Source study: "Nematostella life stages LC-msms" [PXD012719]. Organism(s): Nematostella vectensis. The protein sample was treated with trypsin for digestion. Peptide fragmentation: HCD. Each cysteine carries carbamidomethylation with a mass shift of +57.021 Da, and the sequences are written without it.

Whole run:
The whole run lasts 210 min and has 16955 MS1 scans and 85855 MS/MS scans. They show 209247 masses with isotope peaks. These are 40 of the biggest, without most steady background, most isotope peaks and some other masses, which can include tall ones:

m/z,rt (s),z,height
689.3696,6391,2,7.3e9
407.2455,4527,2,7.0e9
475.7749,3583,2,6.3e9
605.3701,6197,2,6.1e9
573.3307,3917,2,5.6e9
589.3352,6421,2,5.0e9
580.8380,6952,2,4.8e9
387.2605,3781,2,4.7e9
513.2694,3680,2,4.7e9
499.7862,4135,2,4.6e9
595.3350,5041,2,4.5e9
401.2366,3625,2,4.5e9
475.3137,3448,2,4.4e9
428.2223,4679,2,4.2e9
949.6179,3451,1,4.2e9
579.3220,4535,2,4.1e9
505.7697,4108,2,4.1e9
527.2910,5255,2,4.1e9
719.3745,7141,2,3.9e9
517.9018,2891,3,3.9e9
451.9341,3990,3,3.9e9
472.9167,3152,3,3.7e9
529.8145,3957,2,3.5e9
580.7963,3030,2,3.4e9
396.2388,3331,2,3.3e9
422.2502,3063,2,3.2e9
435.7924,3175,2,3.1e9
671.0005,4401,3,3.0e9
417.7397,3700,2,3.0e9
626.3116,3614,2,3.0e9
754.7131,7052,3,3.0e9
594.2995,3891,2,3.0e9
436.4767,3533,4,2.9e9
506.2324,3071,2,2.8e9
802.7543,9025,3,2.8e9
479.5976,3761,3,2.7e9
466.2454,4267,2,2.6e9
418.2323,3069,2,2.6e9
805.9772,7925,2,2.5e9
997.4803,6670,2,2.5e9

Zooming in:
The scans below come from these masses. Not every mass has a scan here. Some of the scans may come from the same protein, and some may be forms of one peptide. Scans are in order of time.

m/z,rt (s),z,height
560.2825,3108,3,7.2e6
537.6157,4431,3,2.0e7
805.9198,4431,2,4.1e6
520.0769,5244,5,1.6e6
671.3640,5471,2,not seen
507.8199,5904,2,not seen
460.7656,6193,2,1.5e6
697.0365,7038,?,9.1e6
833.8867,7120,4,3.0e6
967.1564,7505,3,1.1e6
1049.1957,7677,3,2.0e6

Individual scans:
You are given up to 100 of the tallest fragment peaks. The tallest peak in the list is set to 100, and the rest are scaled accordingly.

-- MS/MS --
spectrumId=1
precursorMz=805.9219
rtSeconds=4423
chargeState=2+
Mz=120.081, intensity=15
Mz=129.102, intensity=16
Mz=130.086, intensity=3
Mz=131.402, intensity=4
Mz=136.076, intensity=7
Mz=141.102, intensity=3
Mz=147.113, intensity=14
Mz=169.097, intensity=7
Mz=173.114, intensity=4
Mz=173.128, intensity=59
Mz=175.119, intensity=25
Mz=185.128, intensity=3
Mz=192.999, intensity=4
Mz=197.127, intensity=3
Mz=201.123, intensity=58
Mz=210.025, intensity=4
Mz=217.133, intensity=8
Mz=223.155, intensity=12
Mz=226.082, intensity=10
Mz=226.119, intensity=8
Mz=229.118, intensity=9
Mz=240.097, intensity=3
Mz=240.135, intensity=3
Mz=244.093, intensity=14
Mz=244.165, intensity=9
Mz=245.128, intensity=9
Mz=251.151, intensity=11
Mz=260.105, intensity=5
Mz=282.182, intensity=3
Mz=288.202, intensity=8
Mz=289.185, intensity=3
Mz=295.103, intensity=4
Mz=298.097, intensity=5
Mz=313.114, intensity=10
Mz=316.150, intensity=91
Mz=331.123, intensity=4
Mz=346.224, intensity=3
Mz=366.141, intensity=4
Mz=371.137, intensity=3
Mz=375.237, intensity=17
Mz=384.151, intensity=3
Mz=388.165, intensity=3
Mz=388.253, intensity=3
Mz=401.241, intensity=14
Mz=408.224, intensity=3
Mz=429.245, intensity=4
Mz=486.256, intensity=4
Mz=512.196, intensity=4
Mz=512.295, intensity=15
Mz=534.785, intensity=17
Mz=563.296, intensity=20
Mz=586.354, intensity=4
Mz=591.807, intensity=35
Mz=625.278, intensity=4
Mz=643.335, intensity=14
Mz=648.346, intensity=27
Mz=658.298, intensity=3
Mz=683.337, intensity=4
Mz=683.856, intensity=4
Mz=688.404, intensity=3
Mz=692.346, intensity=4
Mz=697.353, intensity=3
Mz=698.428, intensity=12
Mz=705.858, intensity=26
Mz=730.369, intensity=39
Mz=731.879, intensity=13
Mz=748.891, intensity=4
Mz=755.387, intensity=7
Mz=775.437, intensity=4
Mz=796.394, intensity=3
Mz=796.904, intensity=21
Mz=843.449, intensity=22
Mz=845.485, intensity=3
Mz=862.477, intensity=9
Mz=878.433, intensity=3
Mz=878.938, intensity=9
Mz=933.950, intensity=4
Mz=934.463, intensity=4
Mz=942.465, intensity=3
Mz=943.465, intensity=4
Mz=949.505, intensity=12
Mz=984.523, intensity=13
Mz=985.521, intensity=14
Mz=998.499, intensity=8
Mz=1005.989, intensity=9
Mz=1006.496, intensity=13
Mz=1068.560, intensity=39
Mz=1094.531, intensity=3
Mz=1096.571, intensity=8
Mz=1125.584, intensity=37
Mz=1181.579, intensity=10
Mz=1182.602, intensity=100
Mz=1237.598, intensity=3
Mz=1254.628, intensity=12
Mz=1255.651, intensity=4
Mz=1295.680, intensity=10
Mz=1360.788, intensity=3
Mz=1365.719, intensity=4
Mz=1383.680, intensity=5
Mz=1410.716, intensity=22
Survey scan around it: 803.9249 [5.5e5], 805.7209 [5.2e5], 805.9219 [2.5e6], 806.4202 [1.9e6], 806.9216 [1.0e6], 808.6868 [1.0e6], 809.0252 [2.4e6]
Assignments:
175.119 → y1+ +R
288.202 → y2+ +I
375.237 → y3+ +S
512.295 → y4+ +H
643.335 → y5+ +M
730.369 → y6+ +S
843.449 → y7+ +L
1068.560 → y9+ +PQ
534.785 → y9++
1125.584 → y10+ +G
563.296 → y10++
1182.602 → y11+ +G
591.807 → y11++
1295.680 → y12+ +I
648.346 → y12++
1410.716 → y13+ +D
705.858 → y13++
201.123 → b2+ +TV
316.150 → b3+ +D
486.256 → b5+ +IG
697.353 → y13-NH3++
173.128 → a2+
226.119 → int. PQ
229.118 → int. DI
Proposed sequence: TVDIGGPQLSMHSIR [high]

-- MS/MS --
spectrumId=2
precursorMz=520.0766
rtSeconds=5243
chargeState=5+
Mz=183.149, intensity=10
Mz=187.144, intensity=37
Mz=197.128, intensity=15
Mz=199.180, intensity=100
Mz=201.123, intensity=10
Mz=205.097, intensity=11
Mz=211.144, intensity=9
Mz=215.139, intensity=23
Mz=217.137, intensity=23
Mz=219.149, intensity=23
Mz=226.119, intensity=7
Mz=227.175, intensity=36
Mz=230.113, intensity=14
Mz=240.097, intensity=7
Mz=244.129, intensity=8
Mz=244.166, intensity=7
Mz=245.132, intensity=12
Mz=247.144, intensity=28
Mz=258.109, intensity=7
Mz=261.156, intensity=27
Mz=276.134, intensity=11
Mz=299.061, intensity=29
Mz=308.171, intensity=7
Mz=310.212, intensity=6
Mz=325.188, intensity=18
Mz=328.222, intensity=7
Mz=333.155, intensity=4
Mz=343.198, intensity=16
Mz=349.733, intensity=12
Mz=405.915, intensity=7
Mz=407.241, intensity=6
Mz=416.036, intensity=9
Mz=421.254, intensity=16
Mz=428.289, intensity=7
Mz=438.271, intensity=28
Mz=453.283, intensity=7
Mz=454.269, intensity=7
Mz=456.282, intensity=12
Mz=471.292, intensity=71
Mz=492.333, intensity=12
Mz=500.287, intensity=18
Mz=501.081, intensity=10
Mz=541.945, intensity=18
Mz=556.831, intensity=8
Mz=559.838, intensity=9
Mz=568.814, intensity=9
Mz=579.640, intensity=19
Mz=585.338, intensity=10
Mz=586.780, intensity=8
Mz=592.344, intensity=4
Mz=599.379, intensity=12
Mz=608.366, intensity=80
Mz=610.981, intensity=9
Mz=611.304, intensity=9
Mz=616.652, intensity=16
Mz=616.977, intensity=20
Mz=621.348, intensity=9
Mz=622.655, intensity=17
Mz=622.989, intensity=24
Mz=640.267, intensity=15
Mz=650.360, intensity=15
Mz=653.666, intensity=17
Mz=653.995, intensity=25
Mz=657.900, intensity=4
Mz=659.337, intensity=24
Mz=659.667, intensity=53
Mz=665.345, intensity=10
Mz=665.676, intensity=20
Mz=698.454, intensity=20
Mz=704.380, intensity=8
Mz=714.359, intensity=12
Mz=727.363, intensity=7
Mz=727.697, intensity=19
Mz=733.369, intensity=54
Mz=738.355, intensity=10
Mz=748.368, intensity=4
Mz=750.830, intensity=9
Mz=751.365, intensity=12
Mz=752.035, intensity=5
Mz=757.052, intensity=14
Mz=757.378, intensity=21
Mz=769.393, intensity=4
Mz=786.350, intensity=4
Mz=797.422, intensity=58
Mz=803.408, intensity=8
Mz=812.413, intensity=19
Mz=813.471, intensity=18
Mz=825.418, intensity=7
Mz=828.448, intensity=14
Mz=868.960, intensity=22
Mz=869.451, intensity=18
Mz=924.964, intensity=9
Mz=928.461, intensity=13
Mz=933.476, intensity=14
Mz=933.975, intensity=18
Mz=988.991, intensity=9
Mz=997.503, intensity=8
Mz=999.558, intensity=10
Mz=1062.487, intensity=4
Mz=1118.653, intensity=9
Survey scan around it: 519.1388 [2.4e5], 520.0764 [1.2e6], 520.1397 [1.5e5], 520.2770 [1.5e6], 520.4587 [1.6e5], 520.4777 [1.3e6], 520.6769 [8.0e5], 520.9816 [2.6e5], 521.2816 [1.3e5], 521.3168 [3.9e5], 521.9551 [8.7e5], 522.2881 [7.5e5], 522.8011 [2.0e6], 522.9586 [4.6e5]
Assignments:
261.156 → y2+ +NK
471.292 → y4+ +PL
599.379 → y5+ +K
698.454 → y6+ +V
349.733 → y6++
813.471 → y7+ +D
407.241 → y7++
999.558 → y8+ +W
500.287 → y8++
568.814 → y9++ +H
704.380 → y11++ +RD
812.413 → y13++ +SE
541.945 → y13+++
868.960 → y14++ +L
579.640 → y14+++
933.476 → y15++ +E
622.655 → y15+++
997.503 → y16++ +Q
665.345 → y16+++
714.359 → y17+++ +F
733.369 → y18+++ +G
757.052 → y19+++ +A
227.175 → b2+ +LL
328.222 → b3+ +T
456.282 → b5+ +AG
244.129 → y2-NH3+
453.283 → y4-H2O+
454.269 → y4-NH3+
803.408 → y13-H2O++
924.964 → y15-NH3++
988.991 → y16-NH3++
310.212 → b3-H2O+
438.271 → b5-H2O+
585.338 → b6-H2O+
199.180 → a2+
428.289 → a5+
230.113 → int. TAG
276.134 → int. AGF
325.188 → int. PLN
333.155 → int. GFQ
343.198 → int. DVK
622.989 → y15+++ isotope
665.676 → y16+++ isotope
933.975 → y15++ isotope
Proposed sequence: LLTAGFQELSERDHWDVKPLNK [high]

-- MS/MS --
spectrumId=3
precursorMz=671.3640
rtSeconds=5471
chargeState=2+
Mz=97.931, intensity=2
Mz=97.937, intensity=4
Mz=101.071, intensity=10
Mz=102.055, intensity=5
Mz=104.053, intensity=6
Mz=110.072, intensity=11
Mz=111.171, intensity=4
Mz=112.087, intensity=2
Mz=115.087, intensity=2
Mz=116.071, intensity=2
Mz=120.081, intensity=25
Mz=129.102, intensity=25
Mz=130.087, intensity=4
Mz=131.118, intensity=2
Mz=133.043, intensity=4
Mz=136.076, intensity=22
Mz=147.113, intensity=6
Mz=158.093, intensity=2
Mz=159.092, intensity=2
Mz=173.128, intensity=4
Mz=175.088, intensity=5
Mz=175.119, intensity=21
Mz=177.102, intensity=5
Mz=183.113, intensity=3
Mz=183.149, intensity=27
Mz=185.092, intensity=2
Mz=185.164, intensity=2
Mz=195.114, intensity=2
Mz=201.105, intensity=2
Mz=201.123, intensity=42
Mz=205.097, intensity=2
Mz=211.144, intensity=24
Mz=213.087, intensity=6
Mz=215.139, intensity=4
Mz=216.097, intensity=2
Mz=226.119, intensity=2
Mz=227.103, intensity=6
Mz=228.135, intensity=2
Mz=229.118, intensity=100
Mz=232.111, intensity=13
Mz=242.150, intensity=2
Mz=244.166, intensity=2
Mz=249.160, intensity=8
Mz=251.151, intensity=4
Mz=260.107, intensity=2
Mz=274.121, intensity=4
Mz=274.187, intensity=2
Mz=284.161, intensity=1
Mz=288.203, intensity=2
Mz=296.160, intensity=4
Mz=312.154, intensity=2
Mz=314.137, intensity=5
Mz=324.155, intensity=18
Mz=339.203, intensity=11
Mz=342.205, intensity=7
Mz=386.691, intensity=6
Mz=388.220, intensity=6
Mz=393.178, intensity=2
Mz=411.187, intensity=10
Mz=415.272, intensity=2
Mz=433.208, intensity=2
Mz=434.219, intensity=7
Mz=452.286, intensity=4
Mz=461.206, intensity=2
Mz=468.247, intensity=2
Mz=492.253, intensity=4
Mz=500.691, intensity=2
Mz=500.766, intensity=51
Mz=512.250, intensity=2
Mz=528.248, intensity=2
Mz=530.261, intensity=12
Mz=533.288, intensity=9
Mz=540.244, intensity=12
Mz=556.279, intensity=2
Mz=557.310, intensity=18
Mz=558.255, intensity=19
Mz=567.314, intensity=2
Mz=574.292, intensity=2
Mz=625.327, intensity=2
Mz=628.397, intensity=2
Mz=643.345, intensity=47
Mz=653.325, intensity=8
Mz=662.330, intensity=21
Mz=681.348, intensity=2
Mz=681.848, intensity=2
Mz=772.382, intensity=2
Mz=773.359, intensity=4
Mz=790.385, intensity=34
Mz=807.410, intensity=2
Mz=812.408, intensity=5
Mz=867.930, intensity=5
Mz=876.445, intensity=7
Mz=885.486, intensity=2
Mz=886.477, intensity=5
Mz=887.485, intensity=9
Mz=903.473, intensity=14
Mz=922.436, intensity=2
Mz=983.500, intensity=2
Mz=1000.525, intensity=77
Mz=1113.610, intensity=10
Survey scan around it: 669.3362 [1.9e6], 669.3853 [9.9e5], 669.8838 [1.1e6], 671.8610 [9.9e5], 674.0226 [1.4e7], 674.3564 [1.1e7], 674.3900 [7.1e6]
Assignments:
175.119 → y1+ +R
274.187 → y2+ +V
434.219 → y3+ +C
533.288 → y4+ +V
662.330 → y5+ +E
790.385 → y6+ +Q
903.473 → y7+ +L
1000.525 → y8+ +P
500.766 → y8++
1113.610 → y9+ +L
557.310 → y9++
229.118 → b2+ +VE
342.205 → b3+ +L
158.093 → y1-NH3+
772.382 → y6-H2O+
773.359 → y6-NH3+
386.691 → y6-H2O++
983.500 → y8-NH3+
492.253 → y8-NH3++
201.123 → a2+
183.149 → int. LP-CO
211.144 → int. LP
232.111 → int. VC-CO
242.150 → int. LQ
260.107 → int. VC
339.203 → int. PLQ
452.286 → int. LPLQ
468.247 → int. PLQE
567.314 → int. PLQEV
101.071 → Imm-Q
102.055 → Imm-E
112.087 → Imm-R-NH3
133.043 → Imm-C(cam)
Proposed sequence: VELPLQEVCVR [high]

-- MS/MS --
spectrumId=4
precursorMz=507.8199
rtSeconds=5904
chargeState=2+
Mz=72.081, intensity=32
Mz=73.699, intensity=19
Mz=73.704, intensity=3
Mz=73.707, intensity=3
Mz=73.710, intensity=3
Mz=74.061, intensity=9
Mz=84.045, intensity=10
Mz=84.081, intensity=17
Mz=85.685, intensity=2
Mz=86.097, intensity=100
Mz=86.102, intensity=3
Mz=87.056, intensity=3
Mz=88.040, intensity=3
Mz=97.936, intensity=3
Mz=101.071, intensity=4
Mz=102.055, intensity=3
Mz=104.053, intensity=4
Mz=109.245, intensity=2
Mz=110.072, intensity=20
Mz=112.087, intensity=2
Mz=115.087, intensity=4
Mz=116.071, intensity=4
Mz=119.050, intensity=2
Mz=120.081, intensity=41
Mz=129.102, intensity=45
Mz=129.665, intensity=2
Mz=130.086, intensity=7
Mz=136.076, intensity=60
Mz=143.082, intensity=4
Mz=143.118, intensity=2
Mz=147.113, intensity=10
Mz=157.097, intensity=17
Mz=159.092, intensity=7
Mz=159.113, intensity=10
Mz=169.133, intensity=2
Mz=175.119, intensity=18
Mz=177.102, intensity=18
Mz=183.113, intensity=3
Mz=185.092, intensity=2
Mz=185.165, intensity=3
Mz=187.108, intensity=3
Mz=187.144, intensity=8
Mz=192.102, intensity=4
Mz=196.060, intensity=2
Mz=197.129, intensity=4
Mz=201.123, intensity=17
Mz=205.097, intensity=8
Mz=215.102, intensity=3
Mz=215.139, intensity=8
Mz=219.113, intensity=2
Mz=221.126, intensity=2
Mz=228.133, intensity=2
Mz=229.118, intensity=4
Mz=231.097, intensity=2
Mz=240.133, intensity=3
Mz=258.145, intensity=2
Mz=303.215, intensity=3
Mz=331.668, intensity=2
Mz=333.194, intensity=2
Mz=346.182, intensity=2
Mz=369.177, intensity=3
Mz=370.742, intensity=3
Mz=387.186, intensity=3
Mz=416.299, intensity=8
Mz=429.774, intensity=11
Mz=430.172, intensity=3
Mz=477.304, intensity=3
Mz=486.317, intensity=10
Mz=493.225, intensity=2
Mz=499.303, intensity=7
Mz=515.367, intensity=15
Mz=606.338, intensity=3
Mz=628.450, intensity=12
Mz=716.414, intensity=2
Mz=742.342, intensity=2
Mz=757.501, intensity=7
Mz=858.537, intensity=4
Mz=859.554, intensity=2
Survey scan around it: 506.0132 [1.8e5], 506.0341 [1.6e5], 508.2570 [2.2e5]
Assignments:
175.119 → y1+ +R
303.215 → y2+ +K
416.299 → y3+ +L
515.367 → y4+ +V
628.450 → y5+ +L
757.501 → y6+ +E
858.537 → y7+ +T
429.774 → y7++
157.097 → b1+ +[Carbamyl]-L
258.145 → b2+ +T
387.186 → b3+ +E
370.742 → y6-NH3++
240.133 → b2-H2O+
369.177 → b3-H2O+
129.102 → a1+
499.303 → parent-NH3++
231.097 → int. TE
72.081 → Imm-V
74.061 → Imm-T
84.045 → Imm-E-H2O
84.081 → Imm-K-NH3
86.097 → Imm-L/I
102.055 → Imm-E
112.087 → Imm-R-NH3
Proposed sequence: [Carbamyl]-LTELVLKR [fairly high]

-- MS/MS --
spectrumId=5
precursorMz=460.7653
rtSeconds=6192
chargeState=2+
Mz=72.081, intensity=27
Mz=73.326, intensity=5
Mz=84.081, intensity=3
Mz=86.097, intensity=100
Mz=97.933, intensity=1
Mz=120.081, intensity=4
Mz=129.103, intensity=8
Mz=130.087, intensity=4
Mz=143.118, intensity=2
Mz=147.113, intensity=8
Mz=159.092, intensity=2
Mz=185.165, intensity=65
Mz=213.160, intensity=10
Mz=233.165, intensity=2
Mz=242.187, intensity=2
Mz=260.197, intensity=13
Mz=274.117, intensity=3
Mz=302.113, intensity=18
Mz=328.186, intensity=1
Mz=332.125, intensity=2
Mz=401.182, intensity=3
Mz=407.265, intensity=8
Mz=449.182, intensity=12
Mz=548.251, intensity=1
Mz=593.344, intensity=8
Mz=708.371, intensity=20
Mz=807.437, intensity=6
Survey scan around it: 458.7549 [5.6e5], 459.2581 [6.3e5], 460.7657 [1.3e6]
Assignments:
147.113 → y1+ +K
260.197 → y2+ +L
407.265 → y3+ +F
593.344 → y4+ +W
708.371 → y5+ +D
807.437 → y6+ +V
213.160 → b2+ +LV
328.186 → b3+ +D
129.103 → y1-H2O+
130.087 → y1-NH3+
242.187 → y2-H2O+
185.165 → a2+
274.117 → int. DW-CO
302.113 → int. DW
401.182 → int. VDW
449.182 → int. DWF
548.251 → int. VDWF
72.081 → Imm-V
84.081 → Imm-K-NH3
86.097 → Imm-L/I
120.081 → Imm-F
159.092 → Imm-W
Proposed sequence: LVDWFLK [high]

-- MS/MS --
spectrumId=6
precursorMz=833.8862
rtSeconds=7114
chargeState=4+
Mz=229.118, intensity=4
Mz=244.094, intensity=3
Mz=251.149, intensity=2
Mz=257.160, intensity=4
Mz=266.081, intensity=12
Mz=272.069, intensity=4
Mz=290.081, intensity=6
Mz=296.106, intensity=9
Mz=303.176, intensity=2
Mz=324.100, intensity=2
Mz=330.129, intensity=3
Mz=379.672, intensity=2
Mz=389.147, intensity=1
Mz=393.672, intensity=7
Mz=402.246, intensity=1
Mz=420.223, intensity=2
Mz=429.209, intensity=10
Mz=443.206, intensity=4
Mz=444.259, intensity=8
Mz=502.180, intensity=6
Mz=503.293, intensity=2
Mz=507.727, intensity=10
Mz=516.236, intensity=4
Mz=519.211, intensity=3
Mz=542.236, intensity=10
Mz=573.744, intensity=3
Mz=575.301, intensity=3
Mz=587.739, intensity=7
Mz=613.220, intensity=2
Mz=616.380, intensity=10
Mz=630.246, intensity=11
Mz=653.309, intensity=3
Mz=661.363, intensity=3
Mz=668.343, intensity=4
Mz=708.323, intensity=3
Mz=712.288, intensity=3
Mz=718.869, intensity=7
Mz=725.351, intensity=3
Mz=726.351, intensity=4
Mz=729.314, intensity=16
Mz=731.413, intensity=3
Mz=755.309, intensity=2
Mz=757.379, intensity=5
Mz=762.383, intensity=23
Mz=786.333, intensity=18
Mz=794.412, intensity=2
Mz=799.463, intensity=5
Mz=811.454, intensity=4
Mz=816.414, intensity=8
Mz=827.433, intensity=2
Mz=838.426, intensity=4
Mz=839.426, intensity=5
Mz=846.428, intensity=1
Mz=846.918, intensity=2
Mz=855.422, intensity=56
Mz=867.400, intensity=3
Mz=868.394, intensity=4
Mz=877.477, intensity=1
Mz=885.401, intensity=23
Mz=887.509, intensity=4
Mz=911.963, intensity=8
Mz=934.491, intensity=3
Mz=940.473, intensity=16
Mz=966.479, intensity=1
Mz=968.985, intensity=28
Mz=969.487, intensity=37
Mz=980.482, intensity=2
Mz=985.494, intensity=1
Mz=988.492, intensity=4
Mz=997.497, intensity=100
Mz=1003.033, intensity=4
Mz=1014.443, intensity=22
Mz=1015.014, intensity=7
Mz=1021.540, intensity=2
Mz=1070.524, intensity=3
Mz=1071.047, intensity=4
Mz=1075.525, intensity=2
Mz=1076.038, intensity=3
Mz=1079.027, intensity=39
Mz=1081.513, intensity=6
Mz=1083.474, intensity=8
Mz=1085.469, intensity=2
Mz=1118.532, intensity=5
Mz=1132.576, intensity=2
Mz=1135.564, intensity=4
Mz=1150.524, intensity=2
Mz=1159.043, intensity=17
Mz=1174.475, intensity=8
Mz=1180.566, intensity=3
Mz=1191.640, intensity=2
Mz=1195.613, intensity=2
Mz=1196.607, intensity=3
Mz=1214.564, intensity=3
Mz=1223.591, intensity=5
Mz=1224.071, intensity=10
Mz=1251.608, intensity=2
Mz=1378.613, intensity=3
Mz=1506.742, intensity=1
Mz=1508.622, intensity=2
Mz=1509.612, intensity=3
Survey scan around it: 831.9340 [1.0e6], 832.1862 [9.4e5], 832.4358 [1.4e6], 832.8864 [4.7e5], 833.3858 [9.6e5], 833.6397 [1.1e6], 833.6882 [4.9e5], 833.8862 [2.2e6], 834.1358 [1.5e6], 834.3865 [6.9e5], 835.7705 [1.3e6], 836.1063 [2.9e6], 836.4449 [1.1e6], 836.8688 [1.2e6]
Assignments:
303.176 → y3+ +AGR
402.246 → y4+ +V
503.293 → y5+ +T
616.380 → y6+ +L
731.413 → y7+ +D
887.509 → y8+ +R
444.259 → y8++
575.301 → y10++ +FD
668.343 → y11++ +W
718.869 → y12++ +T
762.383 → y13++ +S
855.422 → y14++ +W
911.963 → y15++ +I
940.473 → y16++ +G
968.985 → y17++ +G
997.497 → y18++ +G
1079.027 → y19++ +Y
1159.043 → y20++ +C
502.180 → b4+
630.246 → b5+ +Q
729.314 → b6+ +V
786.333 → b7+ +G
393.672 → b7++
885.401 → b8+ +V
443.206 → b8++
1014.443 → b9+ +E
507.727 → b9++
1174.475 → b10+ +C
587.739 → b10++
1508.622 → b14+
985.494 → y9-NH3+
1132.576 → y10-NH3+
1506.742 → y13-NH3+
846.428 → y14-H2O++
846.918 → y14-NH3++
988.492 → y18-H2O++
1070.524 → y19-NH3++
1150.524 → y20-NH3++
1214.564 → y21-H2O++
613.220 → b5-NH3+
712.288 → b6-NH3+
867.400 → b8-H2O+
229.118 → int. VE
272.069 → int. EC-H2O
290.081 → int. EC
296.106 → int. CY-CO
324.100 → int. CY
389.147 → int. VEC
969.487 → y17++ isotope
1509.612 → b14+ isotope
Proposed sequence: CGFHQVGVECYGGGIWSTWFDRDLTVAGR at M+2 [high]

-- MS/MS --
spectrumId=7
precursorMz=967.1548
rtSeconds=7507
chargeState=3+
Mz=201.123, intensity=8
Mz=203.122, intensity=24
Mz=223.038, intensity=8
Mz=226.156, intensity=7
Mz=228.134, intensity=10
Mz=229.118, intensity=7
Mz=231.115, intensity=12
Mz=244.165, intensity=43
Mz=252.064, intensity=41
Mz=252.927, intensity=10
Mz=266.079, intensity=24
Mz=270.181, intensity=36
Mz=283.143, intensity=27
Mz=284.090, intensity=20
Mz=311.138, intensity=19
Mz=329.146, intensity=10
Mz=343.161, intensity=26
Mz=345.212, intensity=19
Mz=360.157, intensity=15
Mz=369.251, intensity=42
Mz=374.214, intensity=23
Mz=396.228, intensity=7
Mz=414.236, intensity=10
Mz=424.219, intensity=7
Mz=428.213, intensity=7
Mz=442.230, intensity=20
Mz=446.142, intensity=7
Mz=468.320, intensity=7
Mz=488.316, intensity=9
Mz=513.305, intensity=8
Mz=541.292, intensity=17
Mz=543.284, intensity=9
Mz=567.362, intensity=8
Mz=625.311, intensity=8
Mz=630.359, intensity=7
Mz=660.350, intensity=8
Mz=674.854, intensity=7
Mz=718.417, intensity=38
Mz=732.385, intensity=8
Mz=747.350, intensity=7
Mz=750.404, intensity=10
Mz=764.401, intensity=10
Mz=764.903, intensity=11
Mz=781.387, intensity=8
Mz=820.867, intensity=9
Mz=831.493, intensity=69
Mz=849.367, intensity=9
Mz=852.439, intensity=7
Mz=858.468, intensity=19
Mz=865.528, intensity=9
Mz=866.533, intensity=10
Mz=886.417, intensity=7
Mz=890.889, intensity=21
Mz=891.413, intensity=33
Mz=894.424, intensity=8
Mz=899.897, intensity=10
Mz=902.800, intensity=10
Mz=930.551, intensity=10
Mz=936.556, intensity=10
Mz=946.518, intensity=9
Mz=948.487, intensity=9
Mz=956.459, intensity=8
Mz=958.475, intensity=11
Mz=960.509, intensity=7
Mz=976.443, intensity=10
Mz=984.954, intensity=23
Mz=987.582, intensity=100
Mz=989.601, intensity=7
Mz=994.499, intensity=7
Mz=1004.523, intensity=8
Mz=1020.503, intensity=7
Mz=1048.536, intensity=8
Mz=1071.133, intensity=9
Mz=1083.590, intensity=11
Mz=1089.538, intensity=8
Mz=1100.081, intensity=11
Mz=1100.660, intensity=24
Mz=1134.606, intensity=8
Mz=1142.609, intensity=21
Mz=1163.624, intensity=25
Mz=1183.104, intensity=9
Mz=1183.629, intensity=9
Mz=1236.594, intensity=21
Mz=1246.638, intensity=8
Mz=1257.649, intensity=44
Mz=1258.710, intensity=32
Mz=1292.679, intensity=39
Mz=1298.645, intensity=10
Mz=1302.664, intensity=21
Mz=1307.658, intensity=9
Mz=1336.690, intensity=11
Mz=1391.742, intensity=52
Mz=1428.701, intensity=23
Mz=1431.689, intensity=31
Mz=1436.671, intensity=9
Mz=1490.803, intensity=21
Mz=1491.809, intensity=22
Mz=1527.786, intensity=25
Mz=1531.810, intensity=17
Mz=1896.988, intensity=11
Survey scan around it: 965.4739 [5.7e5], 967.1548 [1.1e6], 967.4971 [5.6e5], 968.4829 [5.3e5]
Assignments:
488.316 → y4+
718.417 → y6+ +TE
831.493 → y7+ +I
930.551 → y8+ +V
987.582 → y9+ +G
1100.660 → y10+ +L
1531.810 → y15+
976.443 → b9+
1236.594 → b11+ +FI
820.867 → b15++
849.367 → b16++ +G
899.897 → b17++ +T
956.459 → b18++ +L
984.954 → b19++ +G
747.350 → b14-H2O++
890.889 → b17-H2O++
270.181 → int. LGV
343.161 → int. STGP
Proposed sequence: MSTGPDLHHFIMGSEGTLGVITEVTLR at M+1 [fairly high]

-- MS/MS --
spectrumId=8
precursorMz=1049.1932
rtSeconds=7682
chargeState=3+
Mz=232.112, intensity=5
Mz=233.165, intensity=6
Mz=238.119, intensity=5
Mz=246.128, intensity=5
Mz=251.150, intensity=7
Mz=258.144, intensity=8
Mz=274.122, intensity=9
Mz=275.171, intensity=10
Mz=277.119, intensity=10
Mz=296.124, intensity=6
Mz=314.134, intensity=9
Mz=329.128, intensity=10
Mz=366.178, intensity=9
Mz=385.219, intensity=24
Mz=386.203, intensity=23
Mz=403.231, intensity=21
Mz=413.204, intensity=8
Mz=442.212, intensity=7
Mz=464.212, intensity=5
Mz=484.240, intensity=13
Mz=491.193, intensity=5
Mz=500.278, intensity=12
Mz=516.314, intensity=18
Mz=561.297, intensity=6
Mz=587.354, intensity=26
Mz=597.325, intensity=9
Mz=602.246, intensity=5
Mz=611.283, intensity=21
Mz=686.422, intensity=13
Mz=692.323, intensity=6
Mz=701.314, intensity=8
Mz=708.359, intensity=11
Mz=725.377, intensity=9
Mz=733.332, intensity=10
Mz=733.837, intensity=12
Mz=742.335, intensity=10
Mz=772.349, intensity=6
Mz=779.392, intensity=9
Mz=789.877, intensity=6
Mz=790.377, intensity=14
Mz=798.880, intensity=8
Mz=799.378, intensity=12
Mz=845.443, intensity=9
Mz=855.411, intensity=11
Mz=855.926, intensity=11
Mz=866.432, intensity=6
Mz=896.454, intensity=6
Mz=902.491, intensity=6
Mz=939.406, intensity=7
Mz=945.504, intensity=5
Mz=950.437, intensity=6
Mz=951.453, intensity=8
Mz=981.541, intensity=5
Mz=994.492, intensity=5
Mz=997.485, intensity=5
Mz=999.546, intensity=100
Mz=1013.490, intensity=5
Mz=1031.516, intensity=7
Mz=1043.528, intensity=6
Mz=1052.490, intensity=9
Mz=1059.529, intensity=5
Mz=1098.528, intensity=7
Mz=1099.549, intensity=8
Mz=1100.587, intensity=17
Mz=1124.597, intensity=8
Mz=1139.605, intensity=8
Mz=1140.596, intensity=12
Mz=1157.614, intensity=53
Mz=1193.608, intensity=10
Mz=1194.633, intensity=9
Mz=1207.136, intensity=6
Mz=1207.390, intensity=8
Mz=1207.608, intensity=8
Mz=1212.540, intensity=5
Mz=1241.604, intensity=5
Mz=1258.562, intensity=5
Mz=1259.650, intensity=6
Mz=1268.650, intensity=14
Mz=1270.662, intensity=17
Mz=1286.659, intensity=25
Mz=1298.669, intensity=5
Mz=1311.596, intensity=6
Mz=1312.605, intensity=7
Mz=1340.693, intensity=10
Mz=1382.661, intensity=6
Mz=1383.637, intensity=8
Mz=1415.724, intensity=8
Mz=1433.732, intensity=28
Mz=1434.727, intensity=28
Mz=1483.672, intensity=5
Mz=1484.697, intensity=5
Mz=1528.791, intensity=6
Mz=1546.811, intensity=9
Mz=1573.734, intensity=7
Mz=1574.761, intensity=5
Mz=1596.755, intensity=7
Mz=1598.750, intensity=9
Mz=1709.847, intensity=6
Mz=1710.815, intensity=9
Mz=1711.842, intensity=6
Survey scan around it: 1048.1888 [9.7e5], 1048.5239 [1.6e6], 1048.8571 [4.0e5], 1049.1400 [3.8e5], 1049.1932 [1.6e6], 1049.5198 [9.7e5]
Assignments:
275.171 → y2+ +QK
403.231 → y3+ +Q
516.314 → y4+ +I
587.354 → y5+ +A
686.422 → y6+ +V
902.491 → y8+ +SE
999.546 → y9+ +P
500.278 → y9++
1100.587 → y10+ +T
1157.614 → y11+ +G
1286.659 → y12+ +E
1433.732 → y13+ +F
1546.811 → y14+ +L
611.283 → b5+
939.406 → b8+ +PAC
1052.490 → b9+ +L
1311.596 → b11+ +CV
1483.672 → b13+ +AT
742.335 → b13++
1596.755 → b14+ +L
798.880 → b14++
1709.847 → b15+ +L
855.411 → b15++
258.144 → y2-NH3+
385.219 → y3-H2O+
386.203 → y3-NH3+
981.541 → y9-H2O+
1139.605 → y11-H2O+
1140.596 → y11-NH3+
1268.650 → y12-H2O+
1415.724 → y13-H2O+
708.359 → y13-H2O++
1528.791 → y14-H2O+
733.332 → b13-H2O++
733.837 → b13-NH3++
789.877 → b14-H2O++
790.377 → b14-NH3++
1013.490 → b18-NH3++
246.128 → int. CL-CO
274.122 → int. CL
277.119 → int. FE
296.124 → int. PSE-H2O
314.134 → int. PSE
329.128 → int. PAC
413.204 → int. PSEV
442.212 → int. PACL
464.212 → int. KGYD
484.240 → int. PSEVA
597.325 → int. PSEVAI
602.246 → int. PACLC
701.314 → int. PACLCV
799.378 → b14++ isotope
1312.605 → b11+ isotope
1434.727 → y13+ isotope
Proposed sequence: FKGYDPACLCVATLLFEGTPSEVAIQQK at M+3 [high]

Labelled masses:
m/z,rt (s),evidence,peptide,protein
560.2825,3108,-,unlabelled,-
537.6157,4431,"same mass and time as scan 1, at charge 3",TVDIGGPQLSMHSIR,Aspartyl aminopeptidase (A7RHL4)
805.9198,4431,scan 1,TVDIGGPQLSMHSIR,Aspartyl aminopeptidase (A7RHL4)
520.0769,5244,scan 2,LLTAGFQELSERDHWDVKPLNK,Aspartyl aminopeptidase (A7RHL4)
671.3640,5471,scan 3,VELPLQEVCVR,Aspartyl aminopeptidase (A7RHL4)
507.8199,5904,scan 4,[Carbamyl]-LTELVLKR,Aspartyl aminopeptidase (A7RHL4)
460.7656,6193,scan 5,LVDWFLK,Alkylglycerone-phosphate synthase (A7RUJ7)
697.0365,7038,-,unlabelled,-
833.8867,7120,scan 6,CGFHQVGVECYGGGIWSTWFDRDLTVAGR at M+2,Aspartyl aminopeptidase (A7RHL4)
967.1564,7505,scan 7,MSTGPDLHHFIMGSEGTLGVITEVTLR at M+1,Alkylglycerone-phosphate synthase (A7RUJ7)
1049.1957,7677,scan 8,FKGYDPACLCVATLLFEGTPSEVAIQQK at M+3,Alkylglycerone-phosphate synthase (A7RUJ7)

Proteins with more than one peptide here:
- Scans 1, 2, 3, 4 and 6: 5 peptides of Aspartyl aminopeptidase (NEMVEDRAFT_v1g238321, A7RHL4). These scans cover residues 36-57, 105-133, 312-319, 394-404 and 425-439 of its 471 residues.
- Scans 5, 7 and 8: 3 peptides of Alkylglycerone-phosphate synthase (NEMVEDRAFT_v1g240794, A7RUJ7). These scans cover residues 79-85, 305-331 and 406-433 of its 609 residues.